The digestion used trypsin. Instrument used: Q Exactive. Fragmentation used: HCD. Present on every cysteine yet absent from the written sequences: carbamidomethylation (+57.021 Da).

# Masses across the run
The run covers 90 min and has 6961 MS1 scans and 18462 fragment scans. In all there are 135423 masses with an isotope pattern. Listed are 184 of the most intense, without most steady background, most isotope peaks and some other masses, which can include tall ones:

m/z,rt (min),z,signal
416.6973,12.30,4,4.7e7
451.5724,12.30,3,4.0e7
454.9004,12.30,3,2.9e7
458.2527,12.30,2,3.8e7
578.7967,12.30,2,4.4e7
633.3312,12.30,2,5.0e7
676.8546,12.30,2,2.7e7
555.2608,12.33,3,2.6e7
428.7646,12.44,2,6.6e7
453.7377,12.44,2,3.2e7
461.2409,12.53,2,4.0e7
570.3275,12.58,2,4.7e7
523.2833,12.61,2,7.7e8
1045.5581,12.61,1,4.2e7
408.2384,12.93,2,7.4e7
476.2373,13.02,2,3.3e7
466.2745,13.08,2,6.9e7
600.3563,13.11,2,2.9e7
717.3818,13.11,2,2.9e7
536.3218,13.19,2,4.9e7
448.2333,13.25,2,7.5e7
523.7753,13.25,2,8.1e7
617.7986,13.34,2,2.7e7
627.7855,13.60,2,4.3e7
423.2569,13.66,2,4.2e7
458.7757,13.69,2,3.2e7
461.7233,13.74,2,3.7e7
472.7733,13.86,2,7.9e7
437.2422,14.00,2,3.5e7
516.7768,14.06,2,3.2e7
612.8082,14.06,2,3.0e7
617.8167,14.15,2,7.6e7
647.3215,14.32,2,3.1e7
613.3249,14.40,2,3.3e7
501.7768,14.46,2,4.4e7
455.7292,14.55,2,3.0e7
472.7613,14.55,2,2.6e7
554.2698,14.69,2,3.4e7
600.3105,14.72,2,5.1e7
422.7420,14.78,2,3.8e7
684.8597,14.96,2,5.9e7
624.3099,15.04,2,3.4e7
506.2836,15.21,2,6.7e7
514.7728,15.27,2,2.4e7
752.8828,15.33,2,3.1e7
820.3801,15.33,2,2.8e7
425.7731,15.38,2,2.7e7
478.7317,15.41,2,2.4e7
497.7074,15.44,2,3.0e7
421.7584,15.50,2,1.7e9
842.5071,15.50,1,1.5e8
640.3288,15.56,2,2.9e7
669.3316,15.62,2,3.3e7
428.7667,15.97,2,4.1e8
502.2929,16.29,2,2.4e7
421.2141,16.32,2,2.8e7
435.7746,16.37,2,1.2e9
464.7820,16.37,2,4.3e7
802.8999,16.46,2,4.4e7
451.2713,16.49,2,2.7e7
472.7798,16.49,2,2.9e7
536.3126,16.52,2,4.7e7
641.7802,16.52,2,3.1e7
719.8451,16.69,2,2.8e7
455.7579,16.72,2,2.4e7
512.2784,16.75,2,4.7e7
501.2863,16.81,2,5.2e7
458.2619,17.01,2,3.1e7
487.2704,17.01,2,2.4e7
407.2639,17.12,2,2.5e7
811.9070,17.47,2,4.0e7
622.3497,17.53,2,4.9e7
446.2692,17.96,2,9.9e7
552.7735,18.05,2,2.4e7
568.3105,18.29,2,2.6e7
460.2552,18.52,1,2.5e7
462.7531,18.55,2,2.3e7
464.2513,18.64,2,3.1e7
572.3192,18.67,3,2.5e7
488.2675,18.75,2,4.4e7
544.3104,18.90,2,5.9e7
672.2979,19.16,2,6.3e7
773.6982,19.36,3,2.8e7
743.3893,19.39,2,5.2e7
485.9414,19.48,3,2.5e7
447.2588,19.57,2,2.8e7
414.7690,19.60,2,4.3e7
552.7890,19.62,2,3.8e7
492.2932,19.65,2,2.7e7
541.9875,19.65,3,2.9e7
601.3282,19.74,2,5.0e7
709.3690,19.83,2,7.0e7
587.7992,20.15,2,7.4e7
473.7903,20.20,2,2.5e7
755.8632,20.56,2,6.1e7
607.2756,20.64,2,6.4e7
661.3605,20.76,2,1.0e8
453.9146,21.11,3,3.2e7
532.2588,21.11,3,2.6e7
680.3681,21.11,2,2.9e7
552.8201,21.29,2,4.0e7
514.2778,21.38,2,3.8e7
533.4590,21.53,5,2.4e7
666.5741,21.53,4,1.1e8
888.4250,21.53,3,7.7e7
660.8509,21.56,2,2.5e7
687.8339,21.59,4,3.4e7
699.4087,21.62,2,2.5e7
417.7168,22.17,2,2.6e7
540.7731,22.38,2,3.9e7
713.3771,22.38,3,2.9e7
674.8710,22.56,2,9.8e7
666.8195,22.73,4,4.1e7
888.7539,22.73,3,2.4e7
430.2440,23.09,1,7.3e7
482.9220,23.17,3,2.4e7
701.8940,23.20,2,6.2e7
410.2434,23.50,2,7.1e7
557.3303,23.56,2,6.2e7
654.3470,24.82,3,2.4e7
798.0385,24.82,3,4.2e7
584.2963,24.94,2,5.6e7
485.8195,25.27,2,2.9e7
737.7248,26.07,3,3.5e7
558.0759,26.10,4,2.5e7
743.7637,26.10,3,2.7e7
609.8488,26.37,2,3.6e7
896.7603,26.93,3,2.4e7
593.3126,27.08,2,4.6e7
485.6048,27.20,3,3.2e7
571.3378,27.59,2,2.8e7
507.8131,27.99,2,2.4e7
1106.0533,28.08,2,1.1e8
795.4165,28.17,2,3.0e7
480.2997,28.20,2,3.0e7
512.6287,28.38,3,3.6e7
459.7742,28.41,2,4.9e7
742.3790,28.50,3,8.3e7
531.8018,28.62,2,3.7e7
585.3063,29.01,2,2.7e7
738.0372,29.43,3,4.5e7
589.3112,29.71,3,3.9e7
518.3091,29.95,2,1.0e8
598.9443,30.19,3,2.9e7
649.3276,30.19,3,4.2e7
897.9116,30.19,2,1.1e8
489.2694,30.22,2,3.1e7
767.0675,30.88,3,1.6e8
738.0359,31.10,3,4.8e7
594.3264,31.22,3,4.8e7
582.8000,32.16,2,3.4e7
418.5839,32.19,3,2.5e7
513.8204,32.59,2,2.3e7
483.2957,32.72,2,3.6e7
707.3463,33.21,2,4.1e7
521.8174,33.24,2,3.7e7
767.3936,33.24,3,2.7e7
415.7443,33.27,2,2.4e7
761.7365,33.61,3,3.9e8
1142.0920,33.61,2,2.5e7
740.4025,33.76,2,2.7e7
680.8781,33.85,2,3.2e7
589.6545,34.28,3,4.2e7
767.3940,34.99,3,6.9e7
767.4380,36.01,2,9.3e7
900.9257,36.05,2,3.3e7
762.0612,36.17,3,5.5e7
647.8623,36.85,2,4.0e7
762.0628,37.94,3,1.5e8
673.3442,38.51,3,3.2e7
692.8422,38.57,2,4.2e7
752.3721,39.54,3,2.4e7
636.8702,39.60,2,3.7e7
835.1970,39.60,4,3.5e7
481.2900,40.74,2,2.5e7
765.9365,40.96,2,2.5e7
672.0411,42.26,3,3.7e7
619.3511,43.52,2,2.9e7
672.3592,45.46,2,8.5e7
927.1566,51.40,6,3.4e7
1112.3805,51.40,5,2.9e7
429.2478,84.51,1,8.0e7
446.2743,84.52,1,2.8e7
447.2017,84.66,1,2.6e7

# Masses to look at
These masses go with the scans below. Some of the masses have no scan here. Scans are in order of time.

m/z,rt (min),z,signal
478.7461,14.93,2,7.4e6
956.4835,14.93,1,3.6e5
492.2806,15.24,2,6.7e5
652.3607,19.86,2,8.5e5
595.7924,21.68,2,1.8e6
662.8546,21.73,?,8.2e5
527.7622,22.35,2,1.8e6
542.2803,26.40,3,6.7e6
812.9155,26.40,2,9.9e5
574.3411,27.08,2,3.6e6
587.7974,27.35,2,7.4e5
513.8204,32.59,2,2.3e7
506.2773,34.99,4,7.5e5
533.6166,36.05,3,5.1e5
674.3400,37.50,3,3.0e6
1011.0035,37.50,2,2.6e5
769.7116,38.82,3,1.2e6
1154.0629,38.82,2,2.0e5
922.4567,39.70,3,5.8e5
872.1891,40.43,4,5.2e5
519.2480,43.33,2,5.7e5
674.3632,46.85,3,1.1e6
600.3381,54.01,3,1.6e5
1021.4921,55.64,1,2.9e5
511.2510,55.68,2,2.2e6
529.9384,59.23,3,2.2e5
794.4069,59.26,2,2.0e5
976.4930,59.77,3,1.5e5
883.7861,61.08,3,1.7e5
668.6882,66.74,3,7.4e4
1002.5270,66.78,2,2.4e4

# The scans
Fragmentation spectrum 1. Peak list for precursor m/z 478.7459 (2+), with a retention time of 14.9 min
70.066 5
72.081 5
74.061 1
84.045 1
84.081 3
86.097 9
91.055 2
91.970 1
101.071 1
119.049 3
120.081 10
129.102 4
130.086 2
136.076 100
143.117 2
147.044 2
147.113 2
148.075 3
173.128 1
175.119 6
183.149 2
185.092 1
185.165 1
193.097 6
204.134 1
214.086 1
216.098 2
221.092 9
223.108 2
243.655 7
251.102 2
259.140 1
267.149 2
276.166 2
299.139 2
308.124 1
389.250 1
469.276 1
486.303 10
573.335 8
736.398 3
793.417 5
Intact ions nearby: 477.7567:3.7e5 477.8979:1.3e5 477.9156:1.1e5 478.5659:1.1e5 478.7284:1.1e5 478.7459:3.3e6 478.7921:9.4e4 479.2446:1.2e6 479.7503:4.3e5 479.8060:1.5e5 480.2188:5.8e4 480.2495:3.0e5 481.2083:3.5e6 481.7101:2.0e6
Peptide call: YGYSPITR, 0.99
Peak assignments: immonium P = 70.066, immonium T = 74.061, immonium L/I = 86.097, immonium Y = 136.076, y1 = 175.119, int SP = 185.092, a2 = 193.097, b2 = 221.092, int YS-CO = 223.108, y4^2 = 243.655, int YS = 251.102, y2-NH3 = 259.140, y2 = 276.166, int GYS = 308.124, y3 = 389.250, y4-NH3 = 469.276, y4 = 486.303, y5 = 573.335, y6 = 736.398, y7 = 793.417

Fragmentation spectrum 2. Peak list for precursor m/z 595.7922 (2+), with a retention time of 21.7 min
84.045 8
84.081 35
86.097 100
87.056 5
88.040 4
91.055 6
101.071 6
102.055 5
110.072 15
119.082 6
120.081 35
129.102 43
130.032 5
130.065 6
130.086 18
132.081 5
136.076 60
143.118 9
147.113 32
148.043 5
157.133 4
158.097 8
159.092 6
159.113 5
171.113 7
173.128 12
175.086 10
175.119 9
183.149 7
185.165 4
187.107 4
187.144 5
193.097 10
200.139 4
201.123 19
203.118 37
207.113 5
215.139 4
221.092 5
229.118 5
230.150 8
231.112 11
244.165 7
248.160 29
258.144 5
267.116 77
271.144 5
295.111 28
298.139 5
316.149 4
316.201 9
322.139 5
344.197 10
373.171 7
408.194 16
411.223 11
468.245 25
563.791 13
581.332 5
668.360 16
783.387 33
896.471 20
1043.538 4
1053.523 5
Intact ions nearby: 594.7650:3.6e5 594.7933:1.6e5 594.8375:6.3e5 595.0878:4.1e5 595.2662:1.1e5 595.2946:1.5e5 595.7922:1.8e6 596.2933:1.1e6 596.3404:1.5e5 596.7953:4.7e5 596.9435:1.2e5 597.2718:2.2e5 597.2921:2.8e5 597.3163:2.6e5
Peptide call: M(ox)FIDSIGYTK, 0.99
Peak assignments: immonium K-NH3 = 84.081, immonium L/I = 86.097, immonium D = 88.040, immonium F = 120.081, y1-H2O = 129.102, y1-NH3 = 130.086, immonium Y = 136.076, int IG-CO = 143.118, y1 = 147.113, int IG = 171.113, int SI-CO = 173.128, int GY-CO = 193.097, int SI = 201.123, int GY = 221.092, int ID = 229.118, y2-H2O = 230.150, b2-CH4SO = 231.112, y2 = 248.160, int SIG = 258.144, a2 = 267.116, b2 = 295.111, int IDS-H2O = 298.139, int IDS = 316.149, int GYT = 322.139, b3-CH4SO = 344.197, int DSIG = 373.171, b3 = 408.194, y3 = 411.223, y4 = 468.245, precursor-CH4SO^2 = 563.791, y5 = 581.332, y6 = 668.360, y7 = 783.387, y8 = 896.471, y9 = 1043.538

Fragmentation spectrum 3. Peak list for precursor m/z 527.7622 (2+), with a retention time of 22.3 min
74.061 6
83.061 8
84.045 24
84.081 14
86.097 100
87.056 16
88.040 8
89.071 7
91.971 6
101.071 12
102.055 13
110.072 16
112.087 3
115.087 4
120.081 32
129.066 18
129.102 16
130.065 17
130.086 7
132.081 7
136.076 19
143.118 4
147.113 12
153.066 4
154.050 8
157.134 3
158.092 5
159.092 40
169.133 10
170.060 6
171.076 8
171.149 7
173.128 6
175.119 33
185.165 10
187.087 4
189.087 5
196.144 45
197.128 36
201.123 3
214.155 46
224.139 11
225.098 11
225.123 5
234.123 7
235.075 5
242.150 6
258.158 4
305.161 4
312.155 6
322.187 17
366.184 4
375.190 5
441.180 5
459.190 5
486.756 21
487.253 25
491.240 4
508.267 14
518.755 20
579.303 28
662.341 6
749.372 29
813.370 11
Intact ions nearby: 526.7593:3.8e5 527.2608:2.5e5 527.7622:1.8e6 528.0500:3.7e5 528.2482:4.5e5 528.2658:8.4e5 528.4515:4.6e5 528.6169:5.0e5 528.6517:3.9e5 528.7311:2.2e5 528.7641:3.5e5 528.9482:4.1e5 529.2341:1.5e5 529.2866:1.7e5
Peptide call: QISM(ox)AWFR, 0.99
Peak assignments: immonium Q-NH3 = 84.045, immonium L/I = 86.097, a1 = 101.071, immonium R-NH3 = 112.087, immonium F = 120.081, y1-NH3 = 158.092, immonium W = 159.092, int IS-CO = 173.128, y1 = 175.119, int IS = 201.123, a2 = 214.155, b2-H2O = 224.139, b2-NH3 = 225.123, int SM(ox) = 235.075, b2 = 242.150, y2-NH3 = 305.161, b3-NH3 = 312.155, y2 = 322.187, b4-NH3 = 459.190, y3-NH3 = 491.240, y3 = 508.267, precursor-H2O^2 = 518.755, y4 = 579.303, y5-CH4SO = 662.341, y6-CH4SO = 749.372, y6 = 813.370

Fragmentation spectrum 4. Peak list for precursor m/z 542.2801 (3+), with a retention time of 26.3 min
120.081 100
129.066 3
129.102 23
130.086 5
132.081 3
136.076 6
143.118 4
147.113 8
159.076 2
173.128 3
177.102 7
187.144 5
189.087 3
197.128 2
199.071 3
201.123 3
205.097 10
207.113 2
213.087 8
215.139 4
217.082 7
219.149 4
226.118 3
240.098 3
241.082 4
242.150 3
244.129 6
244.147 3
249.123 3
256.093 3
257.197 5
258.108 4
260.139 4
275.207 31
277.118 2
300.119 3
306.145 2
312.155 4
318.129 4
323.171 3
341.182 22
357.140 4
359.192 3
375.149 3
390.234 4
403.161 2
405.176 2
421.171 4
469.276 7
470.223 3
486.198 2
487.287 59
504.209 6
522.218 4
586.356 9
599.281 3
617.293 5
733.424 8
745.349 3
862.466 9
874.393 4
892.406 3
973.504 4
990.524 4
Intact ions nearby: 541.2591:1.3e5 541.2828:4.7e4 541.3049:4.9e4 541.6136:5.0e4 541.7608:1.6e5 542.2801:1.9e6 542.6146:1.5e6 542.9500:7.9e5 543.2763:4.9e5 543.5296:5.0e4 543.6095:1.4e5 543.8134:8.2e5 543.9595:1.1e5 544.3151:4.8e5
Peptide call: FGTDTLQEFVPDKK, 0.99
Peak assignments: immonium F = 120.081, y1-H2O = 129.102, y1-NH3 = 130.086, y1 = 147.113, int GT = 159.076, a2 = 177.102, int TL-CO = 187.144, int TD-CO = 189.087, int VP = 197.128, int TD-H2O = 199.071, b2 = 205.097, int PD = 213.087, int TL = 215.139, int TD = 217.082, int QE-H2O = 240.098, int LQ = 242.150, int DK = 244.129, y4^2 = 244.147, int EF-CO = 249.123, y2-H2O = 257.197, int QE = 258.108, y2 = 275.207, int EF = 277.118, int TDT-H2O = 300.119, b3 = 306.145, int VPD = 312.155, int TDT = 318.129, int PDK = 341.182, int GTDT = 375.149, y3 = 390.234, b4-H2O = 403.161, int QEF = 405.176, b4 = 421.171, y4-H2O = 469.276, y4 = 487.287, b5-H2O = 504.209, b5 = 522.218, y5 = 586.356, b6-H2O = 617.293, y6 = 733.424, b7-H2O = 745.349, y7 = 862.466, b8-H2O = 874.393, b8 = 892.406, y8-NH3 = 973.504, y8 = 990.524

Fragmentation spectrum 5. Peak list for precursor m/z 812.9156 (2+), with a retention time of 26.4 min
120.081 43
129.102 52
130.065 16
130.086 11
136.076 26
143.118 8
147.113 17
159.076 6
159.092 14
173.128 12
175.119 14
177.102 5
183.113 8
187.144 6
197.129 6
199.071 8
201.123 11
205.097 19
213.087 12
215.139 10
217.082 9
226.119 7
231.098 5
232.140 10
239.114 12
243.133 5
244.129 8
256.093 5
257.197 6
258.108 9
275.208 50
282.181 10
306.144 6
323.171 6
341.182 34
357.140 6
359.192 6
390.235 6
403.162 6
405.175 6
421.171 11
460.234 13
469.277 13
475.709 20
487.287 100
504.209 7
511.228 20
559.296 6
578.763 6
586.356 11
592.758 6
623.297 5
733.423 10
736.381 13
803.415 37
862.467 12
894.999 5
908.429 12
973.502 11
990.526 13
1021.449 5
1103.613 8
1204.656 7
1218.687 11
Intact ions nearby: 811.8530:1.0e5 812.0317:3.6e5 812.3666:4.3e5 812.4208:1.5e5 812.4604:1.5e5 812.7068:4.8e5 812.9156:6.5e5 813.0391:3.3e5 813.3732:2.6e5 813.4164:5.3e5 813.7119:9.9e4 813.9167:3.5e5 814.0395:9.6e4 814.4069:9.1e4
The same neutral mass as scan 4, in a different charge state and at about the same time. Recurring here: that scan's y1, y2, y3, y4, y5, y6, y7 and y8.
Peptide call: FGTDTLQEFVPDKK, 0.99
Peak assignments: immonium F = 120.081, y1-H2O = 129.102, y1-NH3 = 130.086, y1 = 147.113, int GT = 159.076, a2 = 177.102, int TL-CO = 187.144, int VP = 197.129, int TD-H2O = 199.071, b2 = 205.097, int PD = 213.087, int TL = 215.139, int TD = 217.082, int DK = 244.129, y2-H2O = 257.197, int QE = 258.108, y2 = 275.208, b3 = 306.144, int PDK = 341.182, y3 = 390.235, b4-H2O = 403.162, int QEF = 405.175, b4 = 421.171, y4-H2O = 469.277, y4 = 487.287, b5-H2O = 504.209, y5 = 586.356, y6 = 733.423, y7 = 862.467, y8-NH3 = 973.502, y8 = 990.526, y9 = 1103.613, y10 = 1204.656

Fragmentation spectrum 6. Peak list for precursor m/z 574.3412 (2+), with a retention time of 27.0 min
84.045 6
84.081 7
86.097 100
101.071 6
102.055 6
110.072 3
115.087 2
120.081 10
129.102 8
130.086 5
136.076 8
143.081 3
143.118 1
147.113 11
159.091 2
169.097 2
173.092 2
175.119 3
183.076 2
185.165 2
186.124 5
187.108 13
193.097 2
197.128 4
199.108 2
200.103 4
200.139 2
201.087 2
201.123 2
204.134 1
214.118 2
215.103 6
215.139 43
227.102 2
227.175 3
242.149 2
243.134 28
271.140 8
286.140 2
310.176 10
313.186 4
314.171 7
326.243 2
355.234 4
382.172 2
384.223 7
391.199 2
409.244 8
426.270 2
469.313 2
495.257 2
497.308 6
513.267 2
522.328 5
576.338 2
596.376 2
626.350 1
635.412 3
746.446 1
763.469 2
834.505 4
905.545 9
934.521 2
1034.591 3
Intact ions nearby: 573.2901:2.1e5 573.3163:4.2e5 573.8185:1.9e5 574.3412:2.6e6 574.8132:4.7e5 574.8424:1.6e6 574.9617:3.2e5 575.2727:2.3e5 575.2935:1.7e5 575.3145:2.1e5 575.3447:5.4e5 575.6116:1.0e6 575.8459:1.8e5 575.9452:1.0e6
Peptide call: IEAAQLLVYK, 0.99
Peak assignments: immonium E-H2O = 84.045, immonium K-NH3 = 84.081, immonium L/I = 86.097, immonium Q = 101.071, immonium E = 102.055, int AA-CO = 115.087, y1-H2O = 129.102, y1-NH3 = 130.086, immonium Y = 136.076, int AA = 143.081, y1 = 147.113, int EA-CO = 173.092, int EA-H2O = 183.076, int AQ = 200.103, int EA = 201.087, a2 = 215.139, int LL = 227.175, int QL = 242.149, b2 = 243.134, int AAQ = 271.140, y2 = 310.176, int AQL = 313.186, b3 = 314.171, int LLV = 326.243, int QLL = 355.234, int AAQL = 384.223, y3 = 409.244, int AQLL = 426.270, b5-H2O = 495.257, b5 = 513.267, y4 = 522.328, b6 = 626.350, y5 = 635.412, y6-NH3 = 746.446, y6 = 763.469, y7 = 834.505, y8 = 905.545, y9 = 1034.591

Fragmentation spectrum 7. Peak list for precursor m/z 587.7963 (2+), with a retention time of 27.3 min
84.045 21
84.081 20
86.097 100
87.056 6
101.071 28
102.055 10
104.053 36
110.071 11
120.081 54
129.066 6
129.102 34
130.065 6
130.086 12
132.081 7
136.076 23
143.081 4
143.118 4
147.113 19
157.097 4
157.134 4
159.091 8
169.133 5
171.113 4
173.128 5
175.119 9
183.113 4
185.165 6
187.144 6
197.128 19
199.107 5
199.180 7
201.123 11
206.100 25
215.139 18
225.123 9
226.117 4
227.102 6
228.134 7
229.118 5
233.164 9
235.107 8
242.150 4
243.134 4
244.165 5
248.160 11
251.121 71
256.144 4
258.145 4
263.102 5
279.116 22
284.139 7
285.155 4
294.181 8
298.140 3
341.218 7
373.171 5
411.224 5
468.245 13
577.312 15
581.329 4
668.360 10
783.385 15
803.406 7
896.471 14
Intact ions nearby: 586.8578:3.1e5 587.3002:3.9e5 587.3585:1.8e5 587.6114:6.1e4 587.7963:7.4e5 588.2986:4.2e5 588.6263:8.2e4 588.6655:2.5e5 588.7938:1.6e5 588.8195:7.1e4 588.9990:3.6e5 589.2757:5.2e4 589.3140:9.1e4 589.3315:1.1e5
Against scan 2, this peptide measures about 15.99 Da lighter. Shared peaks include that scan's y1, y2, y3, y4, y5, y6, y7 and y8. Shifted by that mass: scan 2's b2 to 279.116.
Peptide call: MFIDSIGYTK, 0.99
Peak assignments: immonium K-NH3 = 84.081, immonium L/I = 86.097, immonium M = 104.053, immonium F = 120.081, y1-H2O = 129.102, y1-NH3 = 130.086, immonium Y = 136.076, int IG-CO = 143.118, y1 = 147.113, int IG = 171.113, int SI-CO = 173.128, int SI-H2O = 183.113, int SI = 201.123, int ID = 229.118, y2 = 248.160, a2 = 251.121, int SIG = 258.145, b2 = 279.116, int DSIG = 373.171, y3 = 411.224, y4 = 468.245, y5 = 581.329, y6 = 668.360, y7 = 783.385, y8 = 896.471

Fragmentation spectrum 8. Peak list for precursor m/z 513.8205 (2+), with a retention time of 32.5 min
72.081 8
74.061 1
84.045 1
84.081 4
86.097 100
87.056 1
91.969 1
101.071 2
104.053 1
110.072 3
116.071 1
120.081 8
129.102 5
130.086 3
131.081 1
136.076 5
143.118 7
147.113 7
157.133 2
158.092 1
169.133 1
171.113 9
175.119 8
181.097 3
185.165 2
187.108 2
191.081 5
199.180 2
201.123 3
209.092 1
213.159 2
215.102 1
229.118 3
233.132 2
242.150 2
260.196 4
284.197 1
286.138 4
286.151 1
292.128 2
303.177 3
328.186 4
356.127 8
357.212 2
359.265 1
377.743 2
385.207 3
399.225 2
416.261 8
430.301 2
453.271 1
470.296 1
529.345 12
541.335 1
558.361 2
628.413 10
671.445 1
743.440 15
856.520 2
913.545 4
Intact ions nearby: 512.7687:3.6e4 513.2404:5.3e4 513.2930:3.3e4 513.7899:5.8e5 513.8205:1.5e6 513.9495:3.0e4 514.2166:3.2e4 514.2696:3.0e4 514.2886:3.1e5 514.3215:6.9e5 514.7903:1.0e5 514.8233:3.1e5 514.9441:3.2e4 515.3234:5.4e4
Peptide call: LGIDVILQR, 0.99
Peak assignments: immonium V = 72.081, immonium Q-NH3 = 84.045, immonium L/I = 86.097, immonium Q = 101.071, a2 = 143.118, y1-NH3 = 158.092, b2 = 171.113, y1 = 175.119, int VI-CO = 185.165, int DV-CO = 187.108, int ID-CO = 201.123, int VI = 213.159, int DV = 215.102, int ID = 229.118, int LQ = 242.150, b3 = 284.197, int GID = 286.138, y2-NH3 = 286.151, y2 = 303.177, int IDV = 328.186, int GIDV = 385.207, b4 = 399.225, y3 = 416.261, y4 = 529.345, y5 = 628.413, y6 = 743.440, y7 = 856.520, y8 = 913.545

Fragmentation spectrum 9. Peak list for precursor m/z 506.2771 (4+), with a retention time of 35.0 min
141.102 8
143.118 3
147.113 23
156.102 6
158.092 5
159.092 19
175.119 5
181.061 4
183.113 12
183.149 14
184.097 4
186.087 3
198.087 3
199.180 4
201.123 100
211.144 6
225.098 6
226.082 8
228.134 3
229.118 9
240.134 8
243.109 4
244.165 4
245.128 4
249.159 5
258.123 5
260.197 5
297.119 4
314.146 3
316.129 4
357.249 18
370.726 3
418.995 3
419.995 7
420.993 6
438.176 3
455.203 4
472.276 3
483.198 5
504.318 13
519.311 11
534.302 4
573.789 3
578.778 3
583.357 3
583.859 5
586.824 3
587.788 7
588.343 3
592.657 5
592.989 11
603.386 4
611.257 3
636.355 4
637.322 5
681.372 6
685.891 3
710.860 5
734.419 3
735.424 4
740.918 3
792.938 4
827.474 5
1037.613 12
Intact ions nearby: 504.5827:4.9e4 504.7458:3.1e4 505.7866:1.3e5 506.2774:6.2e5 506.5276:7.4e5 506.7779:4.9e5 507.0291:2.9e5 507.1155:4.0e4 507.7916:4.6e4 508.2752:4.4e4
Peptide call: no reliable match

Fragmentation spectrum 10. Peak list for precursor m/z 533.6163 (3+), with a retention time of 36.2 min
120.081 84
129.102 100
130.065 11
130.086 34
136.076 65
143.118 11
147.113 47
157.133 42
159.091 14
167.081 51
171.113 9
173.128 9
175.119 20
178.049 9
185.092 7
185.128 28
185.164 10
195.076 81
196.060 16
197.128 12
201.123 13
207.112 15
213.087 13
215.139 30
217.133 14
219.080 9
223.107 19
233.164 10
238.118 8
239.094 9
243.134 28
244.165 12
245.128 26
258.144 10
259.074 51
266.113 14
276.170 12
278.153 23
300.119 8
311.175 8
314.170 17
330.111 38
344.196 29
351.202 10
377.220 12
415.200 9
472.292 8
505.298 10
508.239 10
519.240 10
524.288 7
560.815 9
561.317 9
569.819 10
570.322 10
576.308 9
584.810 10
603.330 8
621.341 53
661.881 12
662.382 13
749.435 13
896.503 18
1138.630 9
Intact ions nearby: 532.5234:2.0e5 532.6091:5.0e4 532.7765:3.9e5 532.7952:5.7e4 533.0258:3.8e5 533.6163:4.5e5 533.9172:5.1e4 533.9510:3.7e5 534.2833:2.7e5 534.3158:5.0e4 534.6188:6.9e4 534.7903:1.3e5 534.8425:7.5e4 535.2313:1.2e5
Peptide call: EM(ox)AIELFKPFVMK, 0.50; else EM(ox)ALELFKPFVMK, 0.50
Peak assignments for the leading candidate: immonium F = 120.081, y1-H2O = 129.102, y1-NH3 = 130.086, y1 = 147.113, b2-CH4SO = 213.087, b2-H2O = 259.074, y2 = 278.153, y5^2 = 311.175, int AIE = 314.170, b3-H2O = 330.111, int PFV = 344.196, y3 = 377.220, int KPFV = 472.292, y8^2 = 505.298, y4 = 524.288, y9-H2O^2 = 560.815, y9-H2O^2 M+1 = 561.317, y9^2 = 569.819, y9^2 M+1 = 570.322, y5 = 621.341, y11^2 = 661.881, y11^2 M+1 = 662.382, y6 = 749.435, y7 = 896.503, y9 = 1138.630

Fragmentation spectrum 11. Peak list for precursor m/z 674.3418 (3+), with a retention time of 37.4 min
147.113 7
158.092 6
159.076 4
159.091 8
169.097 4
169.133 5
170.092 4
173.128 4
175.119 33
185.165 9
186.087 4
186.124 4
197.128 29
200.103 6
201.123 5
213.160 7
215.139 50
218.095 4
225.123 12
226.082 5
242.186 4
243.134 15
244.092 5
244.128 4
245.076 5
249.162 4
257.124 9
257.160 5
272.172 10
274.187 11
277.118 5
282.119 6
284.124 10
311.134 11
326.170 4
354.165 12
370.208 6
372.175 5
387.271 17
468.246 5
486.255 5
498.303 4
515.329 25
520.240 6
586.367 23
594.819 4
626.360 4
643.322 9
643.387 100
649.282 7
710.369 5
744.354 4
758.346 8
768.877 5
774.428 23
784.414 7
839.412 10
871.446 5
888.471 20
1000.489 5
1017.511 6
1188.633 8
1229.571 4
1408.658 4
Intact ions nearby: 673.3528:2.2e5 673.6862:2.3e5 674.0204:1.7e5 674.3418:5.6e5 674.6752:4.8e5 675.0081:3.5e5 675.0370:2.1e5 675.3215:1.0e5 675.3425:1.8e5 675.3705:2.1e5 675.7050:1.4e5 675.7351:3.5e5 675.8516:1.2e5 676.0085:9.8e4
Peptide call: EIELKDEFENMGAQLVR, 0.99
Peak assignments: y1-NH3 = 158.092, y1 = 175.119, int LV-CO = 185.165, int AQ = 200.103, int LV = 213.160, a2 = 215.139, b2-H2O = 225.123, int EN-H2O = 226.082, int LK = 242.186, b2 = 243.134, int EN = 244.092, int KD = 244.128, int DE = 245.076, int GAQ = 257.124, y2-NH3 = 257.160, y2 = 274.187, int EF = 277.118, b3-H2O = 354.165, int GAQL = 370.208, b3 = 372.175, y3 = 387.271, int ELKD = 486.255, y4-NH3 = 498.303, y4 = 515.329, int KDEF = 520.240, y5 = 586.367, y6-NH3 = 626.360, y6 = 643.387, b6-H2O = 710.369, y13^2 = 768.877, y7 = 774.428, b7-H2O = 839.412, y8-NH3 = 871.446, y8 = 888.471, y9-NH3 = 1000.489, y9 = 1017.511, b10-H2O = 1229.571, y12 = 1408.658

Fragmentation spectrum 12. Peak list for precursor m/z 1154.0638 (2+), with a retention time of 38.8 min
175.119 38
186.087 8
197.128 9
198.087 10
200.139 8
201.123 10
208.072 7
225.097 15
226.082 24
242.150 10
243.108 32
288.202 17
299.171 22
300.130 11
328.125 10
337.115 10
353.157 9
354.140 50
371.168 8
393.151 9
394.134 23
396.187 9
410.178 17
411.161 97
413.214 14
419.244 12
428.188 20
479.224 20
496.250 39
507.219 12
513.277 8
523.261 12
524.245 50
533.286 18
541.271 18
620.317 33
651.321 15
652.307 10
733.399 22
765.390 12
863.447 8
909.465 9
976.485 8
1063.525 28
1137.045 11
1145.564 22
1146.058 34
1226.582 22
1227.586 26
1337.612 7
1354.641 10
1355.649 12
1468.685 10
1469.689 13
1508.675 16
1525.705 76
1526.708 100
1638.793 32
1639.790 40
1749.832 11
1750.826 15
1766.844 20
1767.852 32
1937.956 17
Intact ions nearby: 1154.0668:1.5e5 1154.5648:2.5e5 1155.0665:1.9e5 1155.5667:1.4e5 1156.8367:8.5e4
Peptide call: QNQGIQIGNQYSNELSNMLR, 0.99
Peak assignments: y1 = 175.119, int QG = 186.087, int LS = 201.123, b2-H2O = 225.097, b2-NH3 = 226.082, int IQ = 242.150, b2 = 243.108, y2 = 288.202, int QGI = 299.171, int NQG = 300.130, b3-H2O = 353.157, b3-NH3 = 354.140, b3 = 371.168, b4-H2O = 410.178, b4-NH3 = 411.161, int NQGI = 413.214, y3 = 419.244, b4 = 428.188, a5 = 513.277, b5-H2O = 523.261, b5-NH3 = 524.245, y4 = 533.286, b5 = 541.271, y5 = 620.317, b6-H2O = 651.321, b6-NH3 = 652.307, y6 = 733.399, b7-NH3 = 765.390, y8 = 976.485, y9 = 1063.525, y10 = 1226.582, y10 M+1 = 1227.586, y11-NH3 = 1337.612, y11 = 1354.641, y11 M+1 = 1355.649, y12 = 1468.685, y12 M+1 = 1469.689, y13-NH3 = 1508.675, y13 = 1525.705, y13 M+1 = 1526.708, y14 = 1638.793, y14 M+1 = 1639.790, y15-NH3 = 1749.832, y15-NH3 M+1 = 1750.826, y15 = 1766.844, y15 M+1 = 1767.852

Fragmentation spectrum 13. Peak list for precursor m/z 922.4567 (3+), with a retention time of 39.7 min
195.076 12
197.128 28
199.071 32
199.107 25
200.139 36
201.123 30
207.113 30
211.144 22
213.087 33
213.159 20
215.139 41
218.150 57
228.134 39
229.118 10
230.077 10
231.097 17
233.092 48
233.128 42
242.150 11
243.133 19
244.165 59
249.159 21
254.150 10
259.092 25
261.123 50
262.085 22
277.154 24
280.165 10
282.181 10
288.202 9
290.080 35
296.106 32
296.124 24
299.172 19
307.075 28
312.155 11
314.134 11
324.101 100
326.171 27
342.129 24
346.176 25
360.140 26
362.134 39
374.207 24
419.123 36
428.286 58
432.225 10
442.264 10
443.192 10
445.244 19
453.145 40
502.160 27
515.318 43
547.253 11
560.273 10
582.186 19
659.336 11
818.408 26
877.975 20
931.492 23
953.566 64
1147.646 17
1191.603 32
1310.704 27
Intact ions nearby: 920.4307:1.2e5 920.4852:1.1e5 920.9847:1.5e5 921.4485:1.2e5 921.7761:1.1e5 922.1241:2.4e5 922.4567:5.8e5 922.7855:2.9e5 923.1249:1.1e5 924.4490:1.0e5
Peptide call: YCEETIVDPTFVYGHPVEISPLAK via the M+1 peak, 0.90
Peak assignments: y2-H2O = 200.139, y2-NH3 = 201.123, y2 = 218.150, y5-H2O^2 = 249.159, int PLA = 282.181, a2 = 296.106, int DPT-H2O = 296.124, int VDP = 312.155, int DPT = 314.134, b2 = 324.101, int PVE = 326.171, int EET-H2O = 342.129, int PTF = 346.176, int EET = 360.140, int CEE = 419.123, y4 = 428.286, int PTFV = 445.244, b3 = 453.145, y5 = 515.318, b4 = 582.186, y16^2 = 877.975, y9 = 953.566, y11 = 1147.646, y12 = 1310.704

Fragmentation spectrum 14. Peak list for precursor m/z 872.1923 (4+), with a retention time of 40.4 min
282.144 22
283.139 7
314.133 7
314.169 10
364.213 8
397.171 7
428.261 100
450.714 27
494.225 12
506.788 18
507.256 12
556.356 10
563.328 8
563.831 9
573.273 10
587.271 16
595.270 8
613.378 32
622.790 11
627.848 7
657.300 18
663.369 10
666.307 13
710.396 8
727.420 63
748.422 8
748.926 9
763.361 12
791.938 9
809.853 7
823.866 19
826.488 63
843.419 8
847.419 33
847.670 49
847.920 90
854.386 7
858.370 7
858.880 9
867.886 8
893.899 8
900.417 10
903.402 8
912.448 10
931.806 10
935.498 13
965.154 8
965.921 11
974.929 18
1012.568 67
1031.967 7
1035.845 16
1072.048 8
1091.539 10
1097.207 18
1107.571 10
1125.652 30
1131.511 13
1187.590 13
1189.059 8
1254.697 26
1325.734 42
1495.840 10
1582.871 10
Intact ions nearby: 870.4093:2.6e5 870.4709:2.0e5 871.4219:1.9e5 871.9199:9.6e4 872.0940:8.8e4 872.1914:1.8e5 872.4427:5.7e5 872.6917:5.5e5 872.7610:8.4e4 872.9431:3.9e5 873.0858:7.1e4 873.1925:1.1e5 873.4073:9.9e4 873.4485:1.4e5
Peptide call: VPPSPDTPAHLCASWESASGIAELWVNGKPVGR, 0.99
Peak assignments: int PPS = 282.144, int PDT = 314.133, int IAE = 314.169, y7^2 = 364.213, int PSPD = 397.171, y4 = 428.261, int PPSPD = 494.225, y9^2 = 506.788, y5 = 556.356, y10^2 = 563.328, y10^2 M+1 = 563.831, int PPSPDT = 595.270, y6 = 613.378, y11^2 = 627.848, y12^2 = 663.369, y7-NH3 = 710.396, y7 = 727.420, y14^2 = 748.422, y14^2 M+1 = 748.926, y15^2 = 791.938, y8 = 826.488, y32^4 = 847.419, y32^4 M+1 = 847.670, y32^4 M+2 = 847.920, y18^2 = 935.498, y27^3 = 965.154, y9 = 1012.568, y29^3 = 1035.845, y20^2 = 1072.048, y31^3 = 1097.207, y21^2 = 1107.571, y10 = 1125.652, y22^2 = 1187.590, y11 = 1254.697, y12 = 1325.734, y14 = 1495.840, y15 = 1582.871

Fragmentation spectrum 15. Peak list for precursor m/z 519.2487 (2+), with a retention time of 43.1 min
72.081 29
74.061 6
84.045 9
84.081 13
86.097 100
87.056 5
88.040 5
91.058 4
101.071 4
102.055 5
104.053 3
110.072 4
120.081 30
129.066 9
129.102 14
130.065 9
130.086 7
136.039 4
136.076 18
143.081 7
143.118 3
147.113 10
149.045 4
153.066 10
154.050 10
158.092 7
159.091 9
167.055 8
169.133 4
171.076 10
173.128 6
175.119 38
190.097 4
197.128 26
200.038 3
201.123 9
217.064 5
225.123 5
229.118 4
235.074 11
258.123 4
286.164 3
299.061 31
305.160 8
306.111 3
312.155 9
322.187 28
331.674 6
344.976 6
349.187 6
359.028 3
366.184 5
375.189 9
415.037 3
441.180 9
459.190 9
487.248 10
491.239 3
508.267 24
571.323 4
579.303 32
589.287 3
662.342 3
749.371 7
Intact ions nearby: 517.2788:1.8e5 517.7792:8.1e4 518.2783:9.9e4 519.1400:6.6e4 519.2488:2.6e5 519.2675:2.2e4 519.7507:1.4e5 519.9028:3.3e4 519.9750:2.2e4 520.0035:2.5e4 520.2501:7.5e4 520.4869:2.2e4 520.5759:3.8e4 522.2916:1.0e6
Against scan 3, this peptide measures about 17.03 Da lighter. Recurring here: that scan's y1, y2, y3 and y4. Shifted by that mass: scan 3's b2 to 225.123.
Peptide call: (pyro)-QISM(ox)AWFR, 0.99
Peak assignments: a1 = 84.045, immonium L/I = 86.097, immonium Q = 101.071, immonium M = 104.053, immonium F = 120.081, y1-NH3 = 158.092, immonium W = 159.091, int IS-CO = 173.128, y1 = 175.119, a2 = 197.128, int IS = 201.123, int SM(ox)-H2O = 217.064, b2 = 225.123, int SM(ox) = 235.074, int AW = 258.123, y2-NH3 = 305.160, int SM(ox)A = 306.111, b3 = 312.155, y2 = 322.187, b4-H2O = 441.180, b4 = 459.190, precursor-CH4SO^2 = 487.248, y3-NH3 = 491.239, y3 = 508.267, y4 = 579.303, y5-CH4SO = 662.342, y6-CH4SO = 749.371

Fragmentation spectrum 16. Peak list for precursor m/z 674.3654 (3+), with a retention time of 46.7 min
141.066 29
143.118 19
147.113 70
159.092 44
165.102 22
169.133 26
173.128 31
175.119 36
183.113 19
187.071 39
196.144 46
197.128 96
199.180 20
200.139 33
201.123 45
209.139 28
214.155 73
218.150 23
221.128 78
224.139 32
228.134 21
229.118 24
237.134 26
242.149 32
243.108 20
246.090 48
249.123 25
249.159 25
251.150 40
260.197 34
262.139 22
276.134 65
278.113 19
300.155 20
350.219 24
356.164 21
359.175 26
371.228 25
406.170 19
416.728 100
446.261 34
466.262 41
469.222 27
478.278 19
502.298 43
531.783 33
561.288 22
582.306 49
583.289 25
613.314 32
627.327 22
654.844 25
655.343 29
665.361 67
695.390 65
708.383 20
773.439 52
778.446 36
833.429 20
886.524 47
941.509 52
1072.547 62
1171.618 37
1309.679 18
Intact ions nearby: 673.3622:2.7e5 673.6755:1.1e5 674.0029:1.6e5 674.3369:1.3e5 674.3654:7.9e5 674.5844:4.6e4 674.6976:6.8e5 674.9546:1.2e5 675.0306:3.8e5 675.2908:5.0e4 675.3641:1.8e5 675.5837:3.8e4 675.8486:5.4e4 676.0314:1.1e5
Peptide call: QLLNIMHVMYLYNQIK, 0.98
Peak assignments: y1 = 147.113, a2 = 214.155, b2-H2O = 224.139, b2 = 242.149, y2 = 260.197, int NIM = 359.175, y3-NH3 = 371.228, int YNQ = 406.170, b7-H2O^2 = 416.728, b8-H2O^2 = 466.262, y4 = 502.298, b9-H2O^2 = 531.783, b10-H2O^2 = 613.314, y10^2 = 654.844, y10^2 M+1 = 655.343, y5 = 665.361, b6-H2O = 695.390, y6 = 778.446, b7-NH3 = 833.429, y7 = 941.509, y8 = 1072.547, y9 = 1171.618

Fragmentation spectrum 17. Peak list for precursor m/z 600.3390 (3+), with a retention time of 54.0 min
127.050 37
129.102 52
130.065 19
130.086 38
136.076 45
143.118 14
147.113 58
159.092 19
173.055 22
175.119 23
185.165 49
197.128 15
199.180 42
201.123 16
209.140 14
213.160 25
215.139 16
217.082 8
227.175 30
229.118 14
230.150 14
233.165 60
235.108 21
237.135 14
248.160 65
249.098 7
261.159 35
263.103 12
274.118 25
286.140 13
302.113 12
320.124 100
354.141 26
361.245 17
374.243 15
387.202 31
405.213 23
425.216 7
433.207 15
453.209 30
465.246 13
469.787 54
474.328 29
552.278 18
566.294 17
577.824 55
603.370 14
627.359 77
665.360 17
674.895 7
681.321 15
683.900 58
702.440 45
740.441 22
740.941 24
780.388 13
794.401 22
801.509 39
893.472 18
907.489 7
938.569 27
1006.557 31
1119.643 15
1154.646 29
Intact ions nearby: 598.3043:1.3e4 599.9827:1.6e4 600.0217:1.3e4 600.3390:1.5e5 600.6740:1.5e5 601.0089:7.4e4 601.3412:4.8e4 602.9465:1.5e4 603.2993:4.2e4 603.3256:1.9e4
Peptide call: GDFLLVSEHVVELLTK, 0.99
Peak assignments: y1-H2O = 129.102, y1-NH3 = 130.086, y1 = 147.113, b2 = 173.055, int LV-CO = 185.165, int LT-H2O = 197.128, int LL-CO = 199.180, int VE-CO = 201.123, int HV-CO = 209.140, int LV = 213.160, int LT = 215.139, int SE = 217.082, int LL = 227.175, int VE = 229.118, y2-H2O = 230.150, int FL-CO = 233.165, int DF-CO = 235.108, int HV = 237.135, y2 = 248.160, int FL = 261.159, int DF = 263.103, b3-H2O = 302.113, b3 = 320.124, int SEH = 354.141, y3 = 361.245, int FLL = 374.243, a4 = 405.213, b4 = 433.207, int VSEH = 453.209, int EHVV = 465.246, y8^2 = 469.787, y4 = 474.328, y10^2 = 577.824, y5 = 603.370, y11^2 = 627.359, y12-H2O^2 = 674.895, y12^2 = 683.900, y6 = 702.440, y13^2 = 740.441, y13^2 M+1 = 740.941, y7 = 801.509, y8 = 938.569, y10 = 1154.646

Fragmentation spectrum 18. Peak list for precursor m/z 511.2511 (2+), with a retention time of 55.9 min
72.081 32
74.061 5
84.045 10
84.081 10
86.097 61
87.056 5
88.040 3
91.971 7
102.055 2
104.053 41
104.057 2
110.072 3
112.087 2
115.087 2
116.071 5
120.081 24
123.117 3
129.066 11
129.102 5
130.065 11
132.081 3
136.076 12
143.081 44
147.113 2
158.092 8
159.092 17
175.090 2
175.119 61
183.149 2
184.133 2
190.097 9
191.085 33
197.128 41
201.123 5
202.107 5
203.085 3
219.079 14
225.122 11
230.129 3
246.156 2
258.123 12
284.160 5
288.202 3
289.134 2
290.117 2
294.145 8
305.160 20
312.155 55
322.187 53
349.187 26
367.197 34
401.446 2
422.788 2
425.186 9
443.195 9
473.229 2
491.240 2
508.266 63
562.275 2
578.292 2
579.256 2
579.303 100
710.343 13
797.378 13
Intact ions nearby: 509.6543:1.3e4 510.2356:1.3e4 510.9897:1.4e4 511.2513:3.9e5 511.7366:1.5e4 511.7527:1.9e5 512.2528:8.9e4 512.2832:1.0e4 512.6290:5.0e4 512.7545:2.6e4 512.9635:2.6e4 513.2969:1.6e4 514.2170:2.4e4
Compared with scan 15, this peptide measures about 16.00 Da lighter. Shared peaks include that scan's b2, b3, y1, y2, y3 and y4. Shifted by that mass: that scan's b4 to 443.195.
Peptide call: (pyro)-QISMAWFR, 0.99
Peak assignments: a1 = 84.045, immonium L/I = 86.097, immonium M = 104.053, immonium R-NH3 = 112.087, immonium F = 120.081, y1-NH3 = 158.092, immonium W = 159.092, int MA-CO = 175.090, y1 = 175.119, int SM-CO = 191.085, a2 = 197.128, int IS = 201.123, int MA = 203.085, int SM = 219.079, b2 = 225.122, int AW-CO = 230.129, int AW = 258.123, a3 = 284.160, int SMA = 290.117, b3-H2O = 294.145, y2-NH3 = 305.160, b3 = 312.155, y2 = 322.187, b4-H2O = 425.186, b4 = 443.195, y3-NH3 = 491.240, y3 = 508.266, y4-NH3 = 562.275, y4 = 579.303, y5 = 710.343, y6 = 797.378

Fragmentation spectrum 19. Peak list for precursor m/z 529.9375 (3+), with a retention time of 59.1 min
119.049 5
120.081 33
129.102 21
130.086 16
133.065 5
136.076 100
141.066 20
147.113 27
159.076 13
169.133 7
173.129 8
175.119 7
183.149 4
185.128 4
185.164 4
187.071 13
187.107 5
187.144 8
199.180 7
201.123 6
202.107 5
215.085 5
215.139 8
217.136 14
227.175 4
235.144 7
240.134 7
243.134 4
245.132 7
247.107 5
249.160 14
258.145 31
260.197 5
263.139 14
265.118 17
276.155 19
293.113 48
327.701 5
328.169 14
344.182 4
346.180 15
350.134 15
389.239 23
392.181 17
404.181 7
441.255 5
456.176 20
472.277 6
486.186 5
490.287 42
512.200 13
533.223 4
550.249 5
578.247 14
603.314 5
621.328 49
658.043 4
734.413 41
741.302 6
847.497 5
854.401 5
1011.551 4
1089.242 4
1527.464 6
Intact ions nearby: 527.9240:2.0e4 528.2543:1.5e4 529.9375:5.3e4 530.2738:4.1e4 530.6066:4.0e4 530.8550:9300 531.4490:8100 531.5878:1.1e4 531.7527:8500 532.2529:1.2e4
Peptide call: ADVYEYIIMTLEK, 0.98
Peak assignments: y1-H2O = 129.102, y1-NH3 = 130.086, immonium Y = 136.076, y1 = 147.113, a2 = 159.076, b2 = 187.071, int TL-CO = 187.144, int II-CO = 199.180, int TL = 215.139, int IM-CO = 217.136, int II = 227.175, int VY-CO = 235.144, int LE = 243.134, int IM = 245.132, a3 = 258.145, int VY = 263.139, int YE-CO = 265.118, y2 = 276.155, int YE = 293.113, int IMT-H2O = 328.169, int TLE = 344.182, int IMT = 346.180, y3 = 389.239, int VYE = 392.181, int YEY = 456.176, y4-H2O = 472.277, y4 = 490.287, a5 = 550.249, b5 = 578.247, y5-H2O = 603.314, y5 = 621.328, y6 = 734.413, b6 = 741.302, y7 = 847.497, b7 = 854.401

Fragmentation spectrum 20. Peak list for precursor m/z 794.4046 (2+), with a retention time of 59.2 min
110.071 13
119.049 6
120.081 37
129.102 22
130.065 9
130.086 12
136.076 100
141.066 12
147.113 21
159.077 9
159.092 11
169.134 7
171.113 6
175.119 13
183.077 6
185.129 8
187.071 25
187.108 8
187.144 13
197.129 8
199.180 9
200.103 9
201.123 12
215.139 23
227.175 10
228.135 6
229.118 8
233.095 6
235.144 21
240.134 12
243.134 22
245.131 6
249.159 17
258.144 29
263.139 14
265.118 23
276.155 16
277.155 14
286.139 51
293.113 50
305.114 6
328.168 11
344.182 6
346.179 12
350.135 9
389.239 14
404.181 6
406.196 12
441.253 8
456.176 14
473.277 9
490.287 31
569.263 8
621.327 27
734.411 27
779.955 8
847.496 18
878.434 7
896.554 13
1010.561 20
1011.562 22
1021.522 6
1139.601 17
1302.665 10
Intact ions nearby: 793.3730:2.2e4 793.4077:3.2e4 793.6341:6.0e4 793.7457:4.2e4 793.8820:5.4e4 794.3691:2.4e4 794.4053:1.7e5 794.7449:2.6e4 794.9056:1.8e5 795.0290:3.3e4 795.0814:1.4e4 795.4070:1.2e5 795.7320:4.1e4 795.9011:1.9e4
Same neutral mass as scan 19, at another charge and at about the same time. Recurring here: that scan's b2, y1, y2, y3, y4, y5, y6 and y7.
Peptide call: ADVYEYIIMTLEK, 0.99
Peak assignments: y1-H2O = 129.102, y1-NH3 = 130.086, immonium Y = 136.076, y1 = 147.113, a2 = 159.077, b2 = 187.071, int TL-CO = 187.144, int TL-H2O = 197.129, int II-CO = 199.180, int TL = 215.139, int II = 227.175, int MT = 233.095, int VY-CO = 235.144, int LE = 243.134, int IM = 245.131, int YI-CO = 249.159, a3 = 258.144, int VY = 263.139, int YE-CO = 265.118, y2 = 276.155, int YI = 277.155, b3 = 286.139, int YE = 293.113, int IMT-H2O = 328.168, int TLE = 344.182, int IMT = 346.179, y3 = 389.239, int EYI = 406.196, int YEY = 456.176, y4 = 490.287, int YEYI = 569.263, y5 = 621.327, y6 = 734.411, y7 = 847.496, y8 = 1010.561, y8 M+1 = 1011.562, y9 = 1139.601, y10 = 1302.665

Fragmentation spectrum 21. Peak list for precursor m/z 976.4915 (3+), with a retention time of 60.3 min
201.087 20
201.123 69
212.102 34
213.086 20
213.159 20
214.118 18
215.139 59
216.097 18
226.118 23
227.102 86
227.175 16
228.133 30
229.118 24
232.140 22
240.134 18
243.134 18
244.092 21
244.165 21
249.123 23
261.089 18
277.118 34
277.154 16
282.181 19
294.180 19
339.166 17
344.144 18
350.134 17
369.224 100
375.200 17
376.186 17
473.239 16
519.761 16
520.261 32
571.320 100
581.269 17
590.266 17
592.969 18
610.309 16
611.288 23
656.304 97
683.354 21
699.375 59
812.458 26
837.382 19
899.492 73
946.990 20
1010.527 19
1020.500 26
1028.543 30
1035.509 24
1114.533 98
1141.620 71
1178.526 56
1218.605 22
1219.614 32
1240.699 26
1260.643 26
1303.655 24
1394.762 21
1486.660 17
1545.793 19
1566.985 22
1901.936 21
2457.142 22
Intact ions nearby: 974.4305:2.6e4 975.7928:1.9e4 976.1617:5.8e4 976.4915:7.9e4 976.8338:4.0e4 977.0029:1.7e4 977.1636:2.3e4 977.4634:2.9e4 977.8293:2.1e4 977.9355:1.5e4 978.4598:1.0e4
Peptide call: unknown

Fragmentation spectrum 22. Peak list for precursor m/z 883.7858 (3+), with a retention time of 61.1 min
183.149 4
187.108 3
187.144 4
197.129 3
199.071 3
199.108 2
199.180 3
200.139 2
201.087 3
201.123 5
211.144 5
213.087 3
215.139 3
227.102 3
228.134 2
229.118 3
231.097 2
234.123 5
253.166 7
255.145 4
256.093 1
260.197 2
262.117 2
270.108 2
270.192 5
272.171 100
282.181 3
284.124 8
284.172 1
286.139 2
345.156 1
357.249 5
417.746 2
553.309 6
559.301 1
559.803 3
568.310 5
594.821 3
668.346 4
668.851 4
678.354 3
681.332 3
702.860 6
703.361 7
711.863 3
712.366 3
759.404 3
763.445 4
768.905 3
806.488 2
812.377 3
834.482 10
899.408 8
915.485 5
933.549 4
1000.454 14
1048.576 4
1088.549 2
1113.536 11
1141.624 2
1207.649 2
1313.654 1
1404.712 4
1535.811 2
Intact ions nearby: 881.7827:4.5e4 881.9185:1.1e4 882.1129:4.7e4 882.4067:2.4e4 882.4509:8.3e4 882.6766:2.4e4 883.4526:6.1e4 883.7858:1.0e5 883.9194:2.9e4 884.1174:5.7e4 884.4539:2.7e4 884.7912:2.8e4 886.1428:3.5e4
Peptide call: IRPGEPLAVDSAESLITSMFFDPR via the M+1 peak, 0.99
Peak assignments: int PL-CO = 183.149, int IT-CO = 187.144, int IT-H2O = 197.129, int EP-CO = 199.108, int AE = 201.087, int SL = 201.123, int PL = 211.144, int DP = 213.087, int IT = 215.139, int EP = 227.102, b2-NH3 = 253.166, y2-NH3 = 255.145, b2 = 270.192, y2 = 272.171, int PLA = 282.181, int PGE = 284.124, int AVD = 286.139, b8^2 = 417.746, b5 = 553.309, b11-H2O^2 = 559.301, b11-H2O^2 M+1 = 559.803, b11^2 = 568.310, b12-H2O^2 = 594.821, b13^2 = 668.346, b13^2 M+1 = 668.851, y5 = 681.332, b14-H2O^2 = 702.860, b14-H2O^2 M+1 = 703.361, b14^2 = 711.863, b14^2 M+1 = 712.366, b15-H2O^2 = 759.404, b7 = 763.445, a8 = 806.488, y6 = 812.377, b8 = 834.482, y7 = 899.408, b9 = 933.549, y8 = 1000.454, b10 = 1048.576, y9 = 1113.536, y11 = 1313.654, b14-H2O = 1404.712, b15 = 1535.811

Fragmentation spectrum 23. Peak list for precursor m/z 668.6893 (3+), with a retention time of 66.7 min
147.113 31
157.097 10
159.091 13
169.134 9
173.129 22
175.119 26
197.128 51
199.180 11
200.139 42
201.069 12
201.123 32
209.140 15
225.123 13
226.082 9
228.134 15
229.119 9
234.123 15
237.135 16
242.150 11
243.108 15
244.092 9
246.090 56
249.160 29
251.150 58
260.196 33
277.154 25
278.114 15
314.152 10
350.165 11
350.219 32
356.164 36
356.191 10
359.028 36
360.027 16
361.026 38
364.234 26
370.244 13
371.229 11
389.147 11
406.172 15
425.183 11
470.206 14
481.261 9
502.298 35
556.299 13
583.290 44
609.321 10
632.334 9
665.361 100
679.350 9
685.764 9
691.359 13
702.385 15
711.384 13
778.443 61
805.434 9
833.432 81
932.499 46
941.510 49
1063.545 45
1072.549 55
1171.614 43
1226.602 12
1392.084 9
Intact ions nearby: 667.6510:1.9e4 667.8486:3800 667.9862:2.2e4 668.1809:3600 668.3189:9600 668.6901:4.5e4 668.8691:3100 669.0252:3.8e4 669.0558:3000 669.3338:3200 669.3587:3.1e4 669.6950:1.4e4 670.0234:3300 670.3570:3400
Against scan 16, this peptide measures about 17.03 Da lighter. The peaks in common include that scan's y1, y2, y4, y5, y6, y7, y8 and y9. Moved by the same mass: scan 16's b2 to 225.123.
Peptide call: (pyro)-QLLNIMHVMYLYNQIK, 0.98
Peak assignments: y1 = 147.113, a2 = 197.128, int LN-CO = 200.139, int HV-CO = 209.140, b2 = 225.123, int LN = 228.134, int HV = 237.135, int QI = 242.150, int NQ = 243.108, int YL-CO = 249.160, y2 = 260.196, int YL = 277.154, int YN = 278.114, int NQI = 356.191, y3-H2O = 370.244, y3-NH3 = 371.229, int YNQ = 406.172, int IMHV = 481.261, y4 = 502.298, y5 = 665.361, b6-NH3 = 679.350, y6 = 778.443, a7 = 805.434, b7 = 833.432, b8 = 932.499, y7 = 941.510, b9 = 1063.545, y8 = 1072.549, y9 = 1171.614, b10 = 1226.602

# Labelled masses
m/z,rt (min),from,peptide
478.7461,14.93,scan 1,YGYSPITR
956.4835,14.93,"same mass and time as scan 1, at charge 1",YGYSPITR
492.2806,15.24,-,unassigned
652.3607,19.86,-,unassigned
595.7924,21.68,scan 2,M(ox)FIDSIGYTK
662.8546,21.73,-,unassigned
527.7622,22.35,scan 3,QISM(ox)AWFR
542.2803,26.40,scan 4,FGTDTLQEFVPDKK
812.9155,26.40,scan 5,FGTDTLQEFVPDKK
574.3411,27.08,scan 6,IEAAQLLVYK
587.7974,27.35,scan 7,MFIDSIGYTK
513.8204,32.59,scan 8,LGIDVILQR
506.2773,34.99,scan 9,unassigned
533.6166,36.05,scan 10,EM(ox)AIELFKPFVMK (I or L uncertain)
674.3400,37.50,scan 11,EIELKDEFENMGAQLVR
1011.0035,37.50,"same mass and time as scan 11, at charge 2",EIELKDEFENMGAQLVR
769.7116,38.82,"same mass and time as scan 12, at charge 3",QNQGIQIGNQYSNELSNMLR
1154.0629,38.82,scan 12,QNQGIQIGNQYSNELSNMLR
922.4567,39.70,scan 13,YCEETIVDPTFVYGHPVEISPLAK via the M+1 peak
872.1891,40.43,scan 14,VPPSPDTPAHLCASWESASGIAELWVNGKPVGR
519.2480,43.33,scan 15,(pyro)-QISM(ox)AWFR
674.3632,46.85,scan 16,QLLNIMHVMYLYNQIK
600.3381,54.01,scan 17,GDFLLVSEHVVELLTK
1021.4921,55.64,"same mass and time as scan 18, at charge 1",(pyro)-QISMAWFR
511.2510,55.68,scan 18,(pyro)-QISMAWFR
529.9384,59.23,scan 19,ADVYEYIIMTLEK
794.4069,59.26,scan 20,ADVYEYIIMTLEK
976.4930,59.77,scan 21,unassigned
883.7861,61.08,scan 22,IRPGEPLAVDSAESLITSMFFDPR via the M+1 peak
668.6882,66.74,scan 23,(pyro)-QLLNIMHVMYLYNQIK
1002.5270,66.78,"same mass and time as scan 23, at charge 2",(pyro)-QLLNIMHVMYLYNQIK